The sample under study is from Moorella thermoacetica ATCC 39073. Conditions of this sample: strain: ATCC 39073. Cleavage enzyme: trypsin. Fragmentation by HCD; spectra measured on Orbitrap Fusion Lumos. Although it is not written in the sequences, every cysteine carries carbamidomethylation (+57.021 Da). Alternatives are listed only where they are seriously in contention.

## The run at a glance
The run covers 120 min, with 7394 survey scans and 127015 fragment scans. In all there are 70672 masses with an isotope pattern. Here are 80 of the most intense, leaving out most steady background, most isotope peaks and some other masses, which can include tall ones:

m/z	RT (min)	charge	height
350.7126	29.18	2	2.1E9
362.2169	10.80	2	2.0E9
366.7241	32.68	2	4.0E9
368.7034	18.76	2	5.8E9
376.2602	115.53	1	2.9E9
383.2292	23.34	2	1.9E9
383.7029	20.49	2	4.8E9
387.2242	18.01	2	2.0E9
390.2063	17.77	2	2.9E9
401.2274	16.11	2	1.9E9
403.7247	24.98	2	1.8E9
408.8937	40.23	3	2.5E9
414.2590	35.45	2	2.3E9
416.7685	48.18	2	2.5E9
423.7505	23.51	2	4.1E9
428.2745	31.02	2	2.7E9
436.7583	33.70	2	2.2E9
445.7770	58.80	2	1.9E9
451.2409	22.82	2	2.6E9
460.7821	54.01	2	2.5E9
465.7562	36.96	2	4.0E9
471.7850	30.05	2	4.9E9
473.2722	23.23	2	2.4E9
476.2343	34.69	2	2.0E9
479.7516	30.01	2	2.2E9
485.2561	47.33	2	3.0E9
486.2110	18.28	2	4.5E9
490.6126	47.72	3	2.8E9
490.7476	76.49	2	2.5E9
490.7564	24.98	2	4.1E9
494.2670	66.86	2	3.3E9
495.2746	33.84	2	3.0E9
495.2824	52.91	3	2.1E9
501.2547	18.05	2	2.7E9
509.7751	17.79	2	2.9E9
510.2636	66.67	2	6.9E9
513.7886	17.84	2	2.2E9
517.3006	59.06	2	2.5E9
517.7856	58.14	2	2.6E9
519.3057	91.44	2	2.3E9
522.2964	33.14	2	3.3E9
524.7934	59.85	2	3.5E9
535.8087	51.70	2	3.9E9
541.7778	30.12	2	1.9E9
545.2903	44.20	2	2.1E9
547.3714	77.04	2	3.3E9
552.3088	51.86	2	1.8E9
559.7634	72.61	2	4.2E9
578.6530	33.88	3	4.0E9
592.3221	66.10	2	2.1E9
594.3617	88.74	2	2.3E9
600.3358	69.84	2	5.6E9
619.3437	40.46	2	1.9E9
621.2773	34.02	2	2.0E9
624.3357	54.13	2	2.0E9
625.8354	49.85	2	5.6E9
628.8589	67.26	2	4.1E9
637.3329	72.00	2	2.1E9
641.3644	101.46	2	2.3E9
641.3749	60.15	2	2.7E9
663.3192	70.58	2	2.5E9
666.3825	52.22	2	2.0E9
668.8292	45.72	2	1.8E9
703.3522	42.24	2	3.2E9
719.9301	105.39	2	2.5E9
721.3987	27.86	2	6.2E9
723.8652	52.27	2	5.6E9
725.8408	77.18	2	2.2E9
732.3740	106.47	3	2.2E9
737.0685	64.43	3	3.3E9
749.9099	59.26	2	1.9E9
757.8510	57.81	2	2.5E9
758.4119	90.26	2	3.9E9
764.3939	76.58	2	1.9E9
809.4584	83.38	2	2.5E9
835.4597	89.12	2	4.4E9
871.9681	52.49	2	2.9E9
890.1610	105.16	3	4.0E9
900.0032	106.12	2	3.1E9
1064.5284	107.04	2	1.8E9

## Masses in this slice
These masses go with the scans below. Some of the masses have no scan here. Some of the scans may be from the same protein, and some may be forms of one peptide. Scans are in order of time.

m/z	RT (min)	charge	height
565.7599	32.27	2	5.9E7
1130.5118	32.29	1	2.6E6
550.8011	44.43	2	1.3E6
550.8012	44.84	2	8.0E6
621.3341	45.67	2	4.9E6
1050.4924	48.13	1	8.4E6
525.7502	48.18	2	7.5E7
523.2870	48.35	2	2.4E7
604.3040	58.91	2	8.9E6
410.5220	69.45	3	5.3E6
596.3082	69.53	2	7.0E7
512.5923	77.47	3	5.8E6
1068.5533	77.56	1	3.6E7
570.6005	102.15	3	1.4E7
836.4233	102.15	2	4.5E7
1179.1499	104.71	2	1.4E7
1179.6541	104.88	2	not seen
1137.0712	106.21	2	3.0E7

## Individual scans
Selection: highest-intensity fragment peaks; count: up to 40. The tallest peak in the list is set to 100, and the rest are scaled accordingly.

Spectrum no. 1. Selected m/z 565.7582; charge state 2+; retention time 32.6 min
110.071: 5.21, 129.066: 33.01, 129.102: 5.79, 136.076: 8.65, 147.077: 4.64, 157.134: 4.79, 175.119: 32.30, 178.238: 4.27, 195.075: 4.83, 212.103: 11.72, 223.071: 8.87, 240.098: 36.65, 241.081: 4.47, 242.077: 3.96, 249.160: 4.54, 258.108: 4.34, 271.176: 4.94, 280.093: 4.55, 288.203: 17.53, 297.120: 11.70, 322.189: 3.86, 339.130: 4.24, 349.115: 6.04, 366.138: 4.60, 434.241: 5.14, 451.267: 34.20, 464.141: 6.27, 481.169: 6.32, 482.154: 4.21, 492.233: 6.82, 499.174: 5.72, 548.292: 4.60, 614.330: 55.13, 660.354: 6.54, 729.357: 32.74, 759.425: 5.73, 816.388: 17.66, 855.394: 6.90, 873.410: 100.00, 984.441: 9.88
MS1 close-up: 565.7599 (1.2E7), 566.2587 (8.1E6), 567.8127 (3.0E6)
Peak identities:
175.119	y1 +R
288.203	y2 +I
451.267	y3 +Y
614.330	y4 +Y
729.357	y5 +D
816.388	y6 +S
873.410	y7 +G
258.108	b2 +EQ
271.176	y2-17
434.241	y3-17
855.394	y7-18
984.441	y8-17
492.233	y8-18^2+
240.098	b2-18
241.081	b2-17
297.120	b3-18
499.174	b5-18
136.076	Imm-Y
Best match: EQGSDYYIR [confident, 99%]

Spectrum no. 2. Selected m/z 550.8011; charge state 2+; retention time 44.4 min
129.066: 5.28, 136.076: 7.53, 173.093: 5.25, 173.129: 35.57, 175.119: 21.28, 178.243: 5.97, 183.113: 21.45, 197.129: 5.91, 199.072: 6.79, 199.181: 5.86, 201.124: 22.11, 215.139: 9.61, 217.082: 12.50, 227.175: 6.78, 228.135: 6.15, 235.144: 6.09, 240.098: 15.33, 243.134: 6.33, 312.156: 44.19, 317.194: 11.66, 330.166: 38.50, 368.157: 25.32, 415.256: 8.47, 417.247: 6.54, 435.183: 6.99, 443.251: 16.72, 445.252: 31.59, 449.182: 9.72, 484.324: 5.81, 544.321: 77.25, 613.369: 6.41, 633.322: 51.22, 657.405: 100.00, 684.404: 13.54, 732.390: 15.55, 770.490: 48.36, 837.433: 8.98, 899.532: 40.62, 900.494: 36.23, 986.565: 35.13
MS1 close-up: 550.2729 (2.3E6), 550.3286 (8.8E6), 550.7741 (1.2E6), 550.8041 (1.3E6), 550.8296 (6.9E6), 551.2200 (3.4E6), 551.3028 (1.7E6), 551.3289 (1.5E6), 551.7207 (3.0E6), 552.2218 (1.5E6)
Peak identities:
175.119	y1 +R
484.324	y4 +VLP
613.369	y5 +E
684.404	y6 +A
201.124	b2 +SL
183.113	b2-18
173.129	a2
Best match: SLSEAEVLPR [fairly confident, 90%]

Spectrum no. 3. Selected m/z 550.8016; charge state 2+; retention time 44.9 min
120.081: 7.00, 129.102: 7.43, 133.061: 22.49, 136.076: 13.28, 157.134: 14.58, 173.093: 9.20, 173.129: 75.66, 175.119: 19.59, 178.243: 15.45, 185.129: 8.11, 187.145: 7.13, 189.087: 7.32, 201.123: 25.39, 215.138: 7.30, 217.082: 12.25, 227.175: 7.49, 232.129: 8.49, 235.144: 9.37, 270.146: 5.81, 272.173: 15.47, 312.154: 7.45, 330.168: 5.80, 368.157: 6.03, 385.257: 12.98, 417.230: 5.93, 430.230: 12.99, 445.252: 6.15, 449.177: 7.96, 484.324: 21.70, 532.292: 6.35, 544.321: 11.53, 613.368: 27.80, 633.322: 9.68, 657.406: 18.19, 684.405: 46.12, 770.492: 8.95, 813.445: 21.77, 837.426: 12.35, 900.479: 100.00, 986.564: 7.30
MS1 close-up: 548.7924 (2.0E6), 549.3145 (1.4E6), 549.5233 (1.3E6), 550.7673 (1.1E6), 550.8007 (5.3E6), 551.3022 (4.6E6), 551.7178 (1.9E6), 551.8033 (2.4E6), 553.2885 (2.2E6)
Same precursor as scan 2 and at about the same time. Recurring here: that scan's b2, y1, y4, y5 and y6.
Peak identities:
175.119	y1 +R
272.173	y2 +P
385.257	y3 +L
484.324	y4 +V
613.368	y5 +E
684.405	y6 +A
813.445	y7 +E
900.479	y8 +S
201.123	b2 +SL
270.146	b3-18
173.129	a2
189.087	internal-SE-28
217.082	internal-SE
312.154	internal-LSE-18
330.168	internal-LSE
Best match: SLSEAEVLPR [confident, 99%]

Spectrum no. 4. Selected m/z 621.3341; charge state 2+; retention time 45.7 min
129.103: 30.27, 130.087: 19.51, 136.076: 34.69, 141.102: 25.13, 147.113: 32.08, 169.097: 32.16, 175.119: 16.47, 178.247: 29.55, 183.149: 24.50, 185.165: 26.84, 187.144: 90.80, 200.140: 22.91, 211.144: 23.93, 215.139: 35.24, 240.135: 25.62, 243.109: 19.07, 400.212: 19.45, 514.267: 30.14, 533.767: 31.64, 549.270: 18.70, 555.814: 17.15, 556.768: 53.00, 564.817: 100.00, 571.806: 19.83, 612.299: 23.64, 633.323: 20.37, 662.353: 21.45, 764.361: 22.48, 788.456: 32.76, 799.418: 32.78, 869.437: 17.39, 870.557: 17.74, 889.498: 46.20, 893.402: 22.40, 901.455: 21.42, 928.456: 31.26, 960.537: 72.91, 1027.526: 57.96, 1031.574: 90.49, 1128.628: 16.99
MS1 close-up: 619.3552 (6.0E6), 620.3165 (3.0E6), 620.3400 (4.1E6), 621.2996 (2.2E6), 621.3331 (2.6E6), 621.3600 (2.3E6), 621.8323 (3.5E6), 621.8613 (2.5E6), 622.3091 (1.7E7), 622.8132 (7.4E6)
Peak identities:
147.113	y1 +K
549.270	y5
662.353	y6 +L
799.418	y7 +H
400.212	y7^2+
928.456	y8 +E
1027.526	y9 +V
514.267	y9^2+
215.139	b2 +TI
129.103	y1-18
130.087	y1-17
187.144	a2
Best match: TIVEHLMAAEK [confident, 99%]

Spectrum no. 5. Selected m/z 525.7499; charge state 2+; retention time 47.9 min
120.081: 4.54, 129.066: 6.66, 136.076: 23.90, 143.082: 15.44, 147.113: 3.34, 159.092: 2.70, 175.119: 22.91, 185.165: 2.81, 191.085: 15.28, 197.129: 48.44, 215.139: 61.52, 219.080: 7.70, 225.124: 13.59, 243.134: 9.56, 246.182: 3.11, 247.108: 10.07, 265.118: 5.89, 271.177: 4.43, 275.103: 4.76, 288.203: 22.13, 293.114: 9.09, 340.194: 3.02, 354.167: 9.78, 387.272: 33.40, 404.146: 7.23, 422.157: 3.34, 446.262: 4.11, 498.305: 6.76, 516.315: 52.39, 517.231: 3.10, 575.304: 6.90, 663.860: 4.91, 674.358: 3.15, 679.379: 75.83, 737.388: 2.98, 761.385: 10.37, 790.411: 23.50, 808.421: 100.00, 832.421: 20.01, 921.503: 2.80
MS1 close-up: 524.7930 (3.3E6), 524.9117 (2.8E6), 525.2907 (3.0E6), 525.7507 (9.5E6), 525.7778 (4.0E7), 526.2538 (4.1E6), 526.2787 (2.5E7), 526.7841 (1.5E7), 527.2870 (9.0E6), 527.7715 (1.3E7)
Peak identities:
147.113	y1 +K
246.182	y2 +V
446.262	y4 +AE
575.304	y5 +E
761.385	y6 +W
832.421	y7 +A
219.080	b2 +SM
191.085	a2
159.092	Imm-W
Best match: SMAWEAEVK [fairly confident, 90%]
Further peaks fit a co-eluting peptide: EIEYEVIR/2 at m/z 525.78, with y1 175.119, b2 243.134, y2 288.203, y3 387.272, y4 516.315, y5 679.379, y6 808.421, y7 921.503

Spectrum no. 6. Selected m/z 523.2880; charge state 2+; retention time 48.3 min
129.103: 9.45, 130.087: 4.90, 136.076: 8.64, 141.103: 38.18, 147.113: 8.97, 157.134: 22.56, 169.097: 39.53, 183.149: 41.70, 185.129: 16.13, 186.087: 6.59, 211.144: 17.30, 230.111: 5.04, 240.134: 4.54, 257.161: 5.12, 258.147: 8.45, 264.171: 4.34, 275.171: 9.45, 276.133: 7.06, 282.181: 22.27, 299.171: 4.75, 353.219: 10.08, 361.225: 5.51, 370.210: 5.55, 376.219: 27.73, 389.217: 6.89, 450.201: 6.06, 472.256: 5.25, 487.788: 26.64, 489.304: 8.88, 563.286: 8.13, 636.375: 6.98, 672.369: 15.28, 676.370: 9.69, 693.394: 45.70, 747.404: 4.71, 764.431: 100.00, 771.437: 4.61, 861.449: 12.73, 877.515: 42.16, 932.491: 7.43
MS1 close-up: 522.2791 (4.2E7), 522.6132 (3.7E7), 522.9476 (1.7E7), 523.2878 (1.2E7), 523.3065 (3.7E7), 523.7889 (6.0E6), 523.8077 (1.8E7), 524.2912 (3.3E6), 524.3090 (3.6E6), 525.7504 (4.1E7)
Peak identities:
676.370	y6
861.449	y9 +GAG
932.491	y10 +A
185.129	b2 +LA
370.210	b5 +GAG
157.134	a2
Best match: LAGAGDITTAR [tentative, 45%]
Further peaks fit a co-eluting peptide: APIAGFITQK/2 at m/z 523.31, with y1 147.113, b2 169.097, y2 275.171, b3 282.181, b4 353.219, y3 376.219, y4 489.304, y5 636.375, y6 693.394, y7 764.431

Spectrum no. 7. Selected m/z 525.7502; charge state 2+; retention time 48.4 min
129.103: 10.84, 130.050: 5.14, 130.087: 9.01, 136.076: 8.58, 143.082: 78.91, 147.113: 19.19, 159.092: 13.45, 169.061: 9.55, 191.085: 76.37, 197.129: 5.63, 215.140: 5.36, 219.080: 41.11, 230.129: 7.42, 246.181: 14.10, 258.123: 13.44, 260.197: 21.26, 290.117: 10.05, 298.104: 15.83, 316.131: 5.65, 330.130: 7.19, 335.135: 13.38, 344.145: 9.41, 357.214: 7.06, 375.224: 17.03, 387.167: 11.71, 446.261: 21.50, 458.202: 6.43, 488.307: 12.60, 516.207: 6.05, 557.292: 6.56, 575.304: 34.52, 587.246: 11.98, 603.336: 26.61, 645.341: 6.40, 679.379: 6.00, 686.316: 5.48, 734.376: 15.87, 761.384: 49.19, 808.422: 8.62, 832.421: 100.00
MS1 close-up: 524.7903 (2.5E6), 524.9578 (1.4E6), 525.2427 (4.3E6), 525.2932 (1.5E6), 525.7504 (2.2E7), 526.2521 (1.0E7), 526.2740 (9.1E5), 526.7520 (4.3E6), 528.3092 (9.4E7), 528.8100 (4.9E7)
The same precursor as scan 5 and at about the same time. Recurring here: that scan's b2, y1, y2, y4, y5, y6 and y7.
Peak identities:
147.113	y1 +K
246.181	y2 +V
375.224	y3 +E
446.261	y4 +A
575.304	y5 +E
761.384	y6 +W
832.421	y7 +A
219.080	b2 +SM
290.117	b3 +A
129.103	y1-18
130.087	y1-17
357.214	y3-18
557.292	y5-18
191.085	a2
230.129	internal-AW-28
258.123	internal-AW
316.131	internal-WE
330.130	internal-EAE
387.167	internal-AWE
458.202	internal-AWEA
516.207	internal-WEAE
159.092	Imm-W
Best match: SMAWEAEVK [confident, 99%]

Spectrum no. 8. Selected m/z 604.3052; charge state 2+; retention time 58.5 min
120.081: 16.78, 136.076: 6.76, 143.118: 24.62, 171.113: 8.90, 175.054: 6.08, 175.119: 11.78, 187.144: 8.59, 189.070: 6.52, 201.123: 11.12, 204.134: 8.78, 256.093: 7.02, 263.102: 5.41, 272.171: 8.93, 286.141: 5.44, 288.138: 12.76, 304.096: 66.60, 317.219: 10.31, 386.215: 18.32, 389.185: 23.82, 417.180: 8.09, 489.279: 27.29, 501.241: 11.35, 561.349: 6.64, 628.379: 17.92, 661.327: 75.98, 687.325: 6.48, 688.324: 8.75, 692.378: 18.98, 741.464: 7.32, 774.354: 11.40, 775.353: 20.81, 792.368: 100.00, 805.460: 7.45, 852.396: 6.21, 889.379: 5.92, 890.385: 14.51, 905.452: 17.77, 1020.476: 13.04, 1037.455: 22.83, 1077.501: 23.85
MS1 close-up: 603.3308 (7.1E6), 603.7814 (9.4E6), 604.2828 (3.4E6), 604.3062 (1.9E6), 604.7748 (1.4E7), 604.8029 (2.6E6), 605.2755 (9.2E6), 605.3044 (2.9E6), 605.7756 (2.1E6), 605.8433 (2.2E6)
Peak identities:
175.119	y1 +R
692.378	y6
805.460	y7 +L
628.379	y6-64
741.464	y7-64
256.093	b3-18
Best match: GSEELGSILM[Oxidation]R [fairly confident, 90%]

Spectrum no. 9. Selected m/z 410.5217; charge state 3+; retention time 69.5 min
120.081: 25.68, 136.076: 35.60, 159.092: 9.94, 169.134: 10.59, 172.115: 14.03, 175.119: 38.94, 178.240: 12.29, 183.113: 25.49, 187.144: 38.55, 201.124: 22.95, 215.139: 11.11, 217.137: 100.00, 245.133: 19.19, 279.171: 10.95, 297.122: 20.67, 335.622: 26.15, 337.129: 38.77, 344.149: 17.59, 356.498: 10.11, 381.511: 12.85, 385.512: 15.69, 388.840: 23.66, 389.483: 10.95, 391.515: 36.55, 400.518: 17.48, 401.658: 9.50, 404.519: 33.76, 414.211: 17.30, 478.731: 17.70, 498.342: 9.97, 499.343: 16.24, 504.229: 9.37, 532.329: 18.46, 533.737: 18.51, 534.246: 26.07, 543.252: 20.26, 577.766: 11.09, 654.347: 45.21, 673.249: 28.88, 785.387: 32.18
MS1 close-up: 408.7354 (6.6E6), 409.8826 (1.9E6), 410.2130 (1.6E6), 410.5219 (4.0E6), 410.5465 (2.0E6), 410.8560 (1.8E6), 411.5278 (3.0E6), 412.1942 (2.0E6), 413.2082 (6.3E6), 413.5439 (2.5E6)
Peak identities:
175.119	y1 +R
532.329	y4 +ILM
478.731	y8^2+
543.252	y9^2+ +E
391.515	y10^3+ +S
534.246	y9-18^2+
577.766	y10-18^2+
404.519	parent-18^3+
Best match: GSEELGSILMR with a calcium ion in place of two protons (+37.947 Da) (unlocalised) [tentative, 40%]

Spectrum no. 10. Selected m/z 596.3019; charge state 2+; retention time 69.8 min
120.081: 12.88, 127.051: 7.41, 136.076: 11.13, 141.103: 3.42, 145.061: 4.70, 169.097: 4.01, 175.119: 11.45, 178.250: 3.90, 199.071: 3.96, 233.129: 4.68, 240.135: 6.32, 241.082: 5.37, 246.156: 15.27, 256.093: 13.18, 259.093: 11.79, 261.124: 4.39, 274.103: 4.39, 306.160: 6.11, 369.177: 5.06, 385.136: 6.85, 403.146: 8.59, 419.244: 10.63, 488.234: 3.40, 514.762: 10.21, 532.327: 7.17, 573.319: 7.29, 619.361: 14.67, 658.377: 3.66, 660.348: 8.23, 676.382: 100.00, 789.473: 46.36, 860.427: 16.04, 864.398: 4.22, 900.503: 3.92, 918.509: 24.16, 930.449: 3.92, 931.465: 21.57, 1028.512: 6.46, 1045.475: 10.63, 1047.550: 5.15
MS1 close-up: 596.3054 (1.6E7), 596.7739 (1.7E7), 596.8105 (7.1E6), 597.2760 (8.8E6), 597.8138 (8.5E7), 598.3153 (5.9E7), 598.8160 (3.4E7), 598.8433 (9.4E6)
Peak identities:
175.119	y1 +R
306.160	y2 +M
419.244	y3 +L
532.327	y4 +I
619.361	y5 +S
676.382	y6 +G
789.473	y7 +L
918.509	y8 +E
1047.550	y9 +E
145.061	b2 +GS
274.103	b3 +E
403.146	b4 +E
658.377	y6-18
900.503	y8-18
127.051	b2-18
256.093	b3-18
385.136	b4-18
241.082	internal-EE-18
259.093	internal-EE
Best match: GSEELGSILMR [fairly confident, 90%]

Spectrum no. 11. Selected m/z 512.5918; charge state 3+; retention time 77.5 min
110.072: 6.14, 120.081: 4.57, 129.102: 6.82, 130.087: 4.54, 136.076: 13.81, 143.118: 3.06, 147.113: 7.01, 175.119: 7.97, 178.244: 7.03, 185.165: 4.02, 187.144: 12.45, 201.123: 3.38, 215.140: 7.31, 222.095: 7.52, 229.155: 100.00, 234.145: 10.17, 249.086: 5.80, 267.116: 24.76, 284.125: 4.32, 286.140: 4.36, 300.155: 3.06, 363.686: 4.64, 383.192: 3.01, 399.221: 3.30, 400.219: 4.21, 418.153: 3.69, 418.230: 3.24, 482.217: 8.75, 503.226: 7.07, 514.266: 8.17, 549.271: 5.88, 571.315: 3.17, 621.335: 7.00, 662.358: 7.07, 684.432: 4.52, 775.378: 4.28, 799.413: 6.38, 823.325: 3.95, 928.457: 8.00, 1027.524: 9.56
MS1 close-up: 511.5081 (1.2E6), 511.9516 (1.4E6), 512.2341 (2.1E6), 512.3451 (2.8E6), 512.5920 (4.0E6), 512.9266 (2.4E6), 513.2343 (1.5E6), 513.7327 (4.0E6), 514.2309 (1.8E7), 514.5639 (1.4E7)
Against scan 4, this peptide measures about 294.10 Da heavier. The peaks in common include scan 4's y1, y5, y6, y7, y8, y9 and y9^2+.
Peak identities:
147.113	y1 +K
418.230	y4 +AAE
549.271	y5 +M
662.358	y6 +L
799.413	y7 +H
928.457	y8 +E
1027.524	y9 +V
514.266	y9^2+
621.335	y11^2+ +TI
129.102	y1-18
130.087	y1-17
400.219	y4-18
267.116	a2
110.072	Imm-H
136.076	Imm-Y
Best match: MYTIVEHLMAAEK [confident, 99%]

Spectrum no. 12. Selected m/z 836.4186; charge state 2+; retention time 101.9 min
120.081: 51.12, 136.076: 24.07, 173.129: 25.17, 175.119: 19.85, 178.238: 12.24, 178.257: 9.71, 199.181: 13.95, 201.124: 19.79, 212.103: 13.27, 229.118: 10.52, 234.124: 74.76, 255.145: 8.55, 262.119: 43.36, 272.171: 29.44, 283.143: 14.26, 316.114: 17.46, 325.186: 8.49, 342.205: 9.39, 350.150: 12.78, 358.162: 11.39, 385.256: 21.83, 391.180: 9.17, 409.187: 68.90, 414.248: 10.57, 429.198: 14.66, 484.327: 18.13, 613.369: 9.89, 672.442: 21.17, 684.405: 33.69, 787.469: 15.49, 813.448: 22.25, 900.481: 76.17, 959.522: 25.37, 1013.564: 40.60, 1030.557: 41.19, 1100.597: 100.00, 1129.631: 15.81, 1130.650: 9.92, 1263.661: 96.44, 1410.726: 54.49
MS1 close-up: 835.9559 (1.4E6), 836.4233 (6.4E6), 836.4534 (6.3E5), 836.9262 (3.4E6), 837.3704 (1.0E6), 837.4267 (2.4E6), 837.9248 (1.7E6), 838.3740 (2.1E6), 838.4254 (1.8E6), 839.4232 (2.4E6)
Against scan 3, this peptide measures about 571.23 Da heavier. The peaks in common include that scan's y1, y2, y3, y4, y5, y6, y7 and y8.
Peak identities:
175.119	y1 +R
272.171	y2 +P
385.256	y3 +L
484.327	y4 +V
613.369	y5 +E
684.405	y6 +A
813.448	y7 +E
900.481	y8 +S
1013.564	y9 +L
1100.597	y10 +S
1263.661	y11 +Y
1410.726	y12 +F
262.119	b2 +NF
409.187	b3 +F
255.145	y2-17
391.180	b3-18
234.124	a2
173.129	internal-SL-28
201.124	internal-SL
229.118	internal-EV
342.205	internal-EVL
429.198	internal-EAEV
120.081	Imm-F
136.076	Imm-Y
Best match: NFFYSLSEAEVLPR [fairly confident, 90%]

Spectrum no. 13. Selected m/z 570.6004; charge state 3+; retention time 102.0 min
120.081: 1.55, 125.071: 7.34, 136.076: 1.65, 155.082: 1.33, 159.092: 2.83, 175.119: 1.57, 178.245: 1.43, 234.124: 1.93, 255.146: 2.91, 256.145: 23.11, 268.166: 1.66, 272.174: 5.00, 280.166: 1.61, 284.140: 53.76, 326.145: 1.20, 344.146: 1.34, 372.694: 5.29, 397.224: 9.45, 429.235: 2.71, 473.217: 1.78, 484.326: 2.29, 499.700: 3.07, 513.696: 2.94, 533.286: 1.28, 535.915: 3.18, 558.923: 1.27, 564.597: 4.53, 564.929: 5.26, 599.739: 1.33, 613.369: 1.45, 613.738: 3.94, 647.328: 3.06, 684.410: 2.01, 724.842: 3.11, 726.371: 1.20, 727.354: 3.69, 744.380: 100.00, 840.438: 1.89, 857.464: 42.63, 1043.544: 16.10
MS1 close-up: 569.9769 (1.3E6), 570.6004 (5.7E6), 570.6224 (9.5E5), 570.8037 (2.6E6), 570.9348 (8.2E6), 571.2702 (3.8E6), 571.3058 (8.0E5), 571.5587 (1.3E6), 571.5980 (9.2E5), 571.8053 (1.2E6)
Peak identities:
175.119	y1 +R
272.174	y2 +P
484.326	y4 +VL
613.369	y5 +E
684.410	y6 +A
724.842	y12^2+
255.146	y2-17
234.124	a2
564.597	parent-18^3+
564.929	parent-17^3+
120.081	Imm-F
136.076	Imm-Y
Best match: NFFYSLSEAEVLPR with a calcium ion in place of two protons (+37.947 Da); the site is not settled [tentative, 40%]

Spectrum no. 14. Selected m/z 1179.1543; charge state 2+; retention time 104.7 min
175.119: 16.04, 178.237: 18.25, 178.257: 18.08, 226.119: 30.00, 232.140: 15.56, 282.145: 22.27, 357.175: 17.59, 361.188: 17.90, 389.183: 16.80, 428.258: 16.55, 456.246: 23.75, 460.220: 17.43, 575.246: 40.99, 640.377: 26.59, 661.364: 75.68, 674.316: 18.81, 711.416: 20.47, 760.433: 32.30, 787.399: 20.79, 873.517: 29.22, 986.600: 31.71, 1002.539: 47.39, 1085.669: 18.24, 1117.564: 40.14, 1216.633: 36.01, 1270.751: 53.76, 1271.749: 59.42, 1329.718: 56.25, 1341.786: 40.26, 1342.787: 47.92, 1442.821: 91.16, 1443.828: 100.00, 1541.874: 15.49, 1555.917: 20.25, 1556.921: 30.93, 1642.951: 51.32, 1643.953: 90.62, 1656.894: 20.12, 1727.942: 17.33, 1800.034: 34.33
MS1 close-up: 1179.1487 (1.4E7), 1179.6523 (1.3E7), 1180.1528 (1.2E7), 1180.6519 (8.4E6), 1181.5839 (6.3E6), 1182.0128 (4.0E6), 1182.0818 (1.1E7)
Peak identities:
175.119	y1 +R
232.140	y2 +G
661.364	y7
760.433	y8 +V
873.517	y9 +L
986.600	y10 +L
1085.669	y11 +V
1270.751	y13 +GQ
1341.786	y14 +A
1555.917	y16 +LT
1642.951	y17 +S
428.258	y4-18
357.175	internal-PTTG
456.246	internal-PTTGV
1271.749	y13 iso1
1342.787	y14 iso1
1556.921	y16 iso1
1643.953	y17 iso1
Best match: GAMPTTGVSLTAGQVLLVGSATLGR [fairly confident, 90%]

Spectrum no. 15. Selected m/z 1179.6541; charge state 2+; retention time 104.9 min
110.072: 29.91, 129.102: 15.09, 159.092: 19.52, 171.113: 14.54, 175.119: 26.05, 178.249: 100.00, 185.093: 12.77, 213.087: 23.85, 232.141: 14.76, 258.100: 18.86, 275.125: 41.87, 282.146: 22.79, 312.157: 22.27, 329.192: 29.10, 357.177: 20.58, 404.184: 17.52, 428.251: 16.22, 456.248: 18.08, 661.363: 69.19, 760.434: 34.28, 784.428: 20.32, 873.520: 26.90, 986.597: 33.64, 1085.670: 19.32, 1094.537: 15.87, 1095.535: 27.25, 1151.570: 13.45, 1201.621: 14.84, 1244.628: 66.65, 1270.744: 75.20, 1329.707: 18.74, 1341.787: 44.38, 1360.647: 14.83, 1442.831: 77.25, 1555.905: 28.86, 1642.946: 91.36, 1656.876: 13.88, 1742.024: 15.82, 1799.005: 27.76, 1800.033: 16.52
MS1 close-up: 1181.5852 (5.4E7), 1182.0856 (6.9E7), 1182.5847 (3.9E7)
Peak identities:
175.119	y1 +R
232.141	y2 +G
661.363	y7
760.434	y8 +V
873.520	y9 +L
986.597	y10 +L
1085.670	y11 +V
1270.744	y13 +GQ
1341.787	y14 +A
1442.831	y15 +T
1555.905	y16 +L
1642.946	y17 +S
1742.024	y18 +V
171.113	internal-LG
357.177	internal-PTTG
456.248	internal-PTTGV
Best match: GAMPTTGVSLTAGQVLLVGSATLGR via the M+1 peak [confident, 99%]

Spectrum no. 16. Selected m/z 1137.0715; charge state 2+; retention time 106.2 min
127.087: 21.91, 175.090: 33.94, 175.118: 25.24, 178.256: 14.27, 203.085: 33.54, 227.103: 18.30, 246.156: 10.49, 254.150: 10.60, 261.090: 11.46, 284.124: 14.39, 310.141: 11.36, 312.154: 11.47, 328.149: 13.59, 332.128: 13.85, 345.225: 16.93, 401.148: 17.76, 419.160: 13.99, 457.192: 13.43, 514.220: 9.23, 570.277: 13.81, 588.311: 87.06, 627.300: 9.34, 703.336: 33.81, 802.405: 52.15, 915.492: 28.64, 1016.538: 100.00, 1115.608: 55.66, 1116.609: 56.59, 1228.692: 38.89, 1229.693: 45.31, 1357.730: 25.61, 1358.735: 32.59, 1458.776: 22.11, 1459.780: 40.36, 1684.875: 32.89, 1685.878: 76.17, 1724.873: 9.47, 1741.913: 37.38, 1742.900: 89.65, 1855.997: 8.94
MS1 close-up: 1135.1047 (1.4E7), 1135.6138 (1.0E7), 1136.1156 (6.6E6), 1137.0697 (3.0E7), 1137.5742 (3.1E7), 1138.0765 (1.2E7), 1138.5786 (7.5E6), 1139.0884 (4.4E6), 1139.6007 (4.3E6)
Peak identities:
175.118	y1 +R
246.156	y2 +A
345.225	y3 +V
588.311	y5 +NE
703.336	y6 +D
802.405	y7 +V
915.492	y8 +I
1016.538	y9 +T
1115.608	y10 +V
1228.692	y11 +L
1357.730	y12 +E
1458.776	y13 +T
1684.875	y15 +PE
1741.913	y16 +G
203.085	b2 +AM
332.128	b3 +E
419.160	b4 +S
1724.873	y16-17
401.148	b4-18
175.090	a2
227.103	internal-PE
261.090	internal-ME
284.124	internal-GPE
310.141	internal-PET-18
328.149	internal-PET
457.192	internal-PETE
570.277	internal-PETEL
1116.609	y10 iso1
1229.693	y11 iso1
1358.735	y12 iso1
Best match: AMESLGPETELVTIVDNEVAR [confident, 99%]

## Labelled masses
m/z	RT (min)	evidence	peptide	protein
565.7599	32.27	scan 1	EQGSDYYIR	SirA-like protein (Q2RM76)
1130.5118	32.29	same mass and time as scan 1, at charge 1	EQGSDYYIR	SirA-like protein (Q2RM76)
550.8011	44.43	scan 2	SLSEAEVLPR	SirA-like protein (Q2RM76)
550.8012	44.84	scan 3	SLSEAEVLPR	SirA-like protein (Q2RM76)
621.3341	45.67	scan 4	TIVEHLMAAEK	SirA-like protein (Q2RM76)
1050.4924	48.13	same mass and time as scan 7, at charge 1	SMAWEAEVK	SirA-like protein (Q2RM76)
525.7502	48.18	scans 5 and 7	SMAWEAEVK	SirA-like protein (Q2RM76)
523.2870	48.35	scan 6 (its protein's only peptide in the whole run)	LAGAGDITTAR (only a guess)	Stage II sporulation protein R (Q2RK68), if the peptide is right (rests on one peptide)
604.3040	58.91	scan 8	GSEELGSILM[Oxidation]R	SirA-like protein (Q2RM76)
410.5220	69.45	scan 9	GSEELGSILMR plus a calcium ion in place of two protons (+37.947 Da), site not determined (only a guess)	SirA-like protein (Q2RM76), if the peptide is right
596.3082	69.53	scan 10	GSEELGSILMR	SirA-like protein (Q2RM76)
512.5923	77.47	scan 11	MYTIVEHLMAAEK	SirA-like protein (Q2RM76)
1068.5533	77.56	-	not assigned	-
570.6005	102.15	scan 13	NFFYSLSEAEVLPR and a calcium ion in place of two protons (+37.947 Da), position not fixed by the fragments (only a guess)	SirA-like protein (Q2RM76), if the peptide is right
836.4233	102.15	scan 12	NFFYSLSEAEVLPR	SirA-like protein (Q2RM76)
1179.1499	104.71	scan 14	GAMPTTGVSLTAGQVLLVGSATLGR	SirA-like protein (Q2RM76)
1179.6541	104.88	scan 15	GAMPTTGVSLTAGQVLLVGSATLGR via the M+1 peak	SirA-like protein (Q2RM76)
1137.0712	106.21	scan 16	AMESLGPETELVTIVDNEVAR	SirA-like protein (Q2RM76)

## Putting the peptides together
- Scans 1, 2, 3, 4, 5, 7, 8, 10, 11, 12, 14, 15 and 16: 9 peptides of SirA-like protein (Moth_0124, Q2RM76). These scans cover residues 22-42, 51-68, 72-121 and 177-189 of its 193 residues. Scans 9 and 13 may belong here too.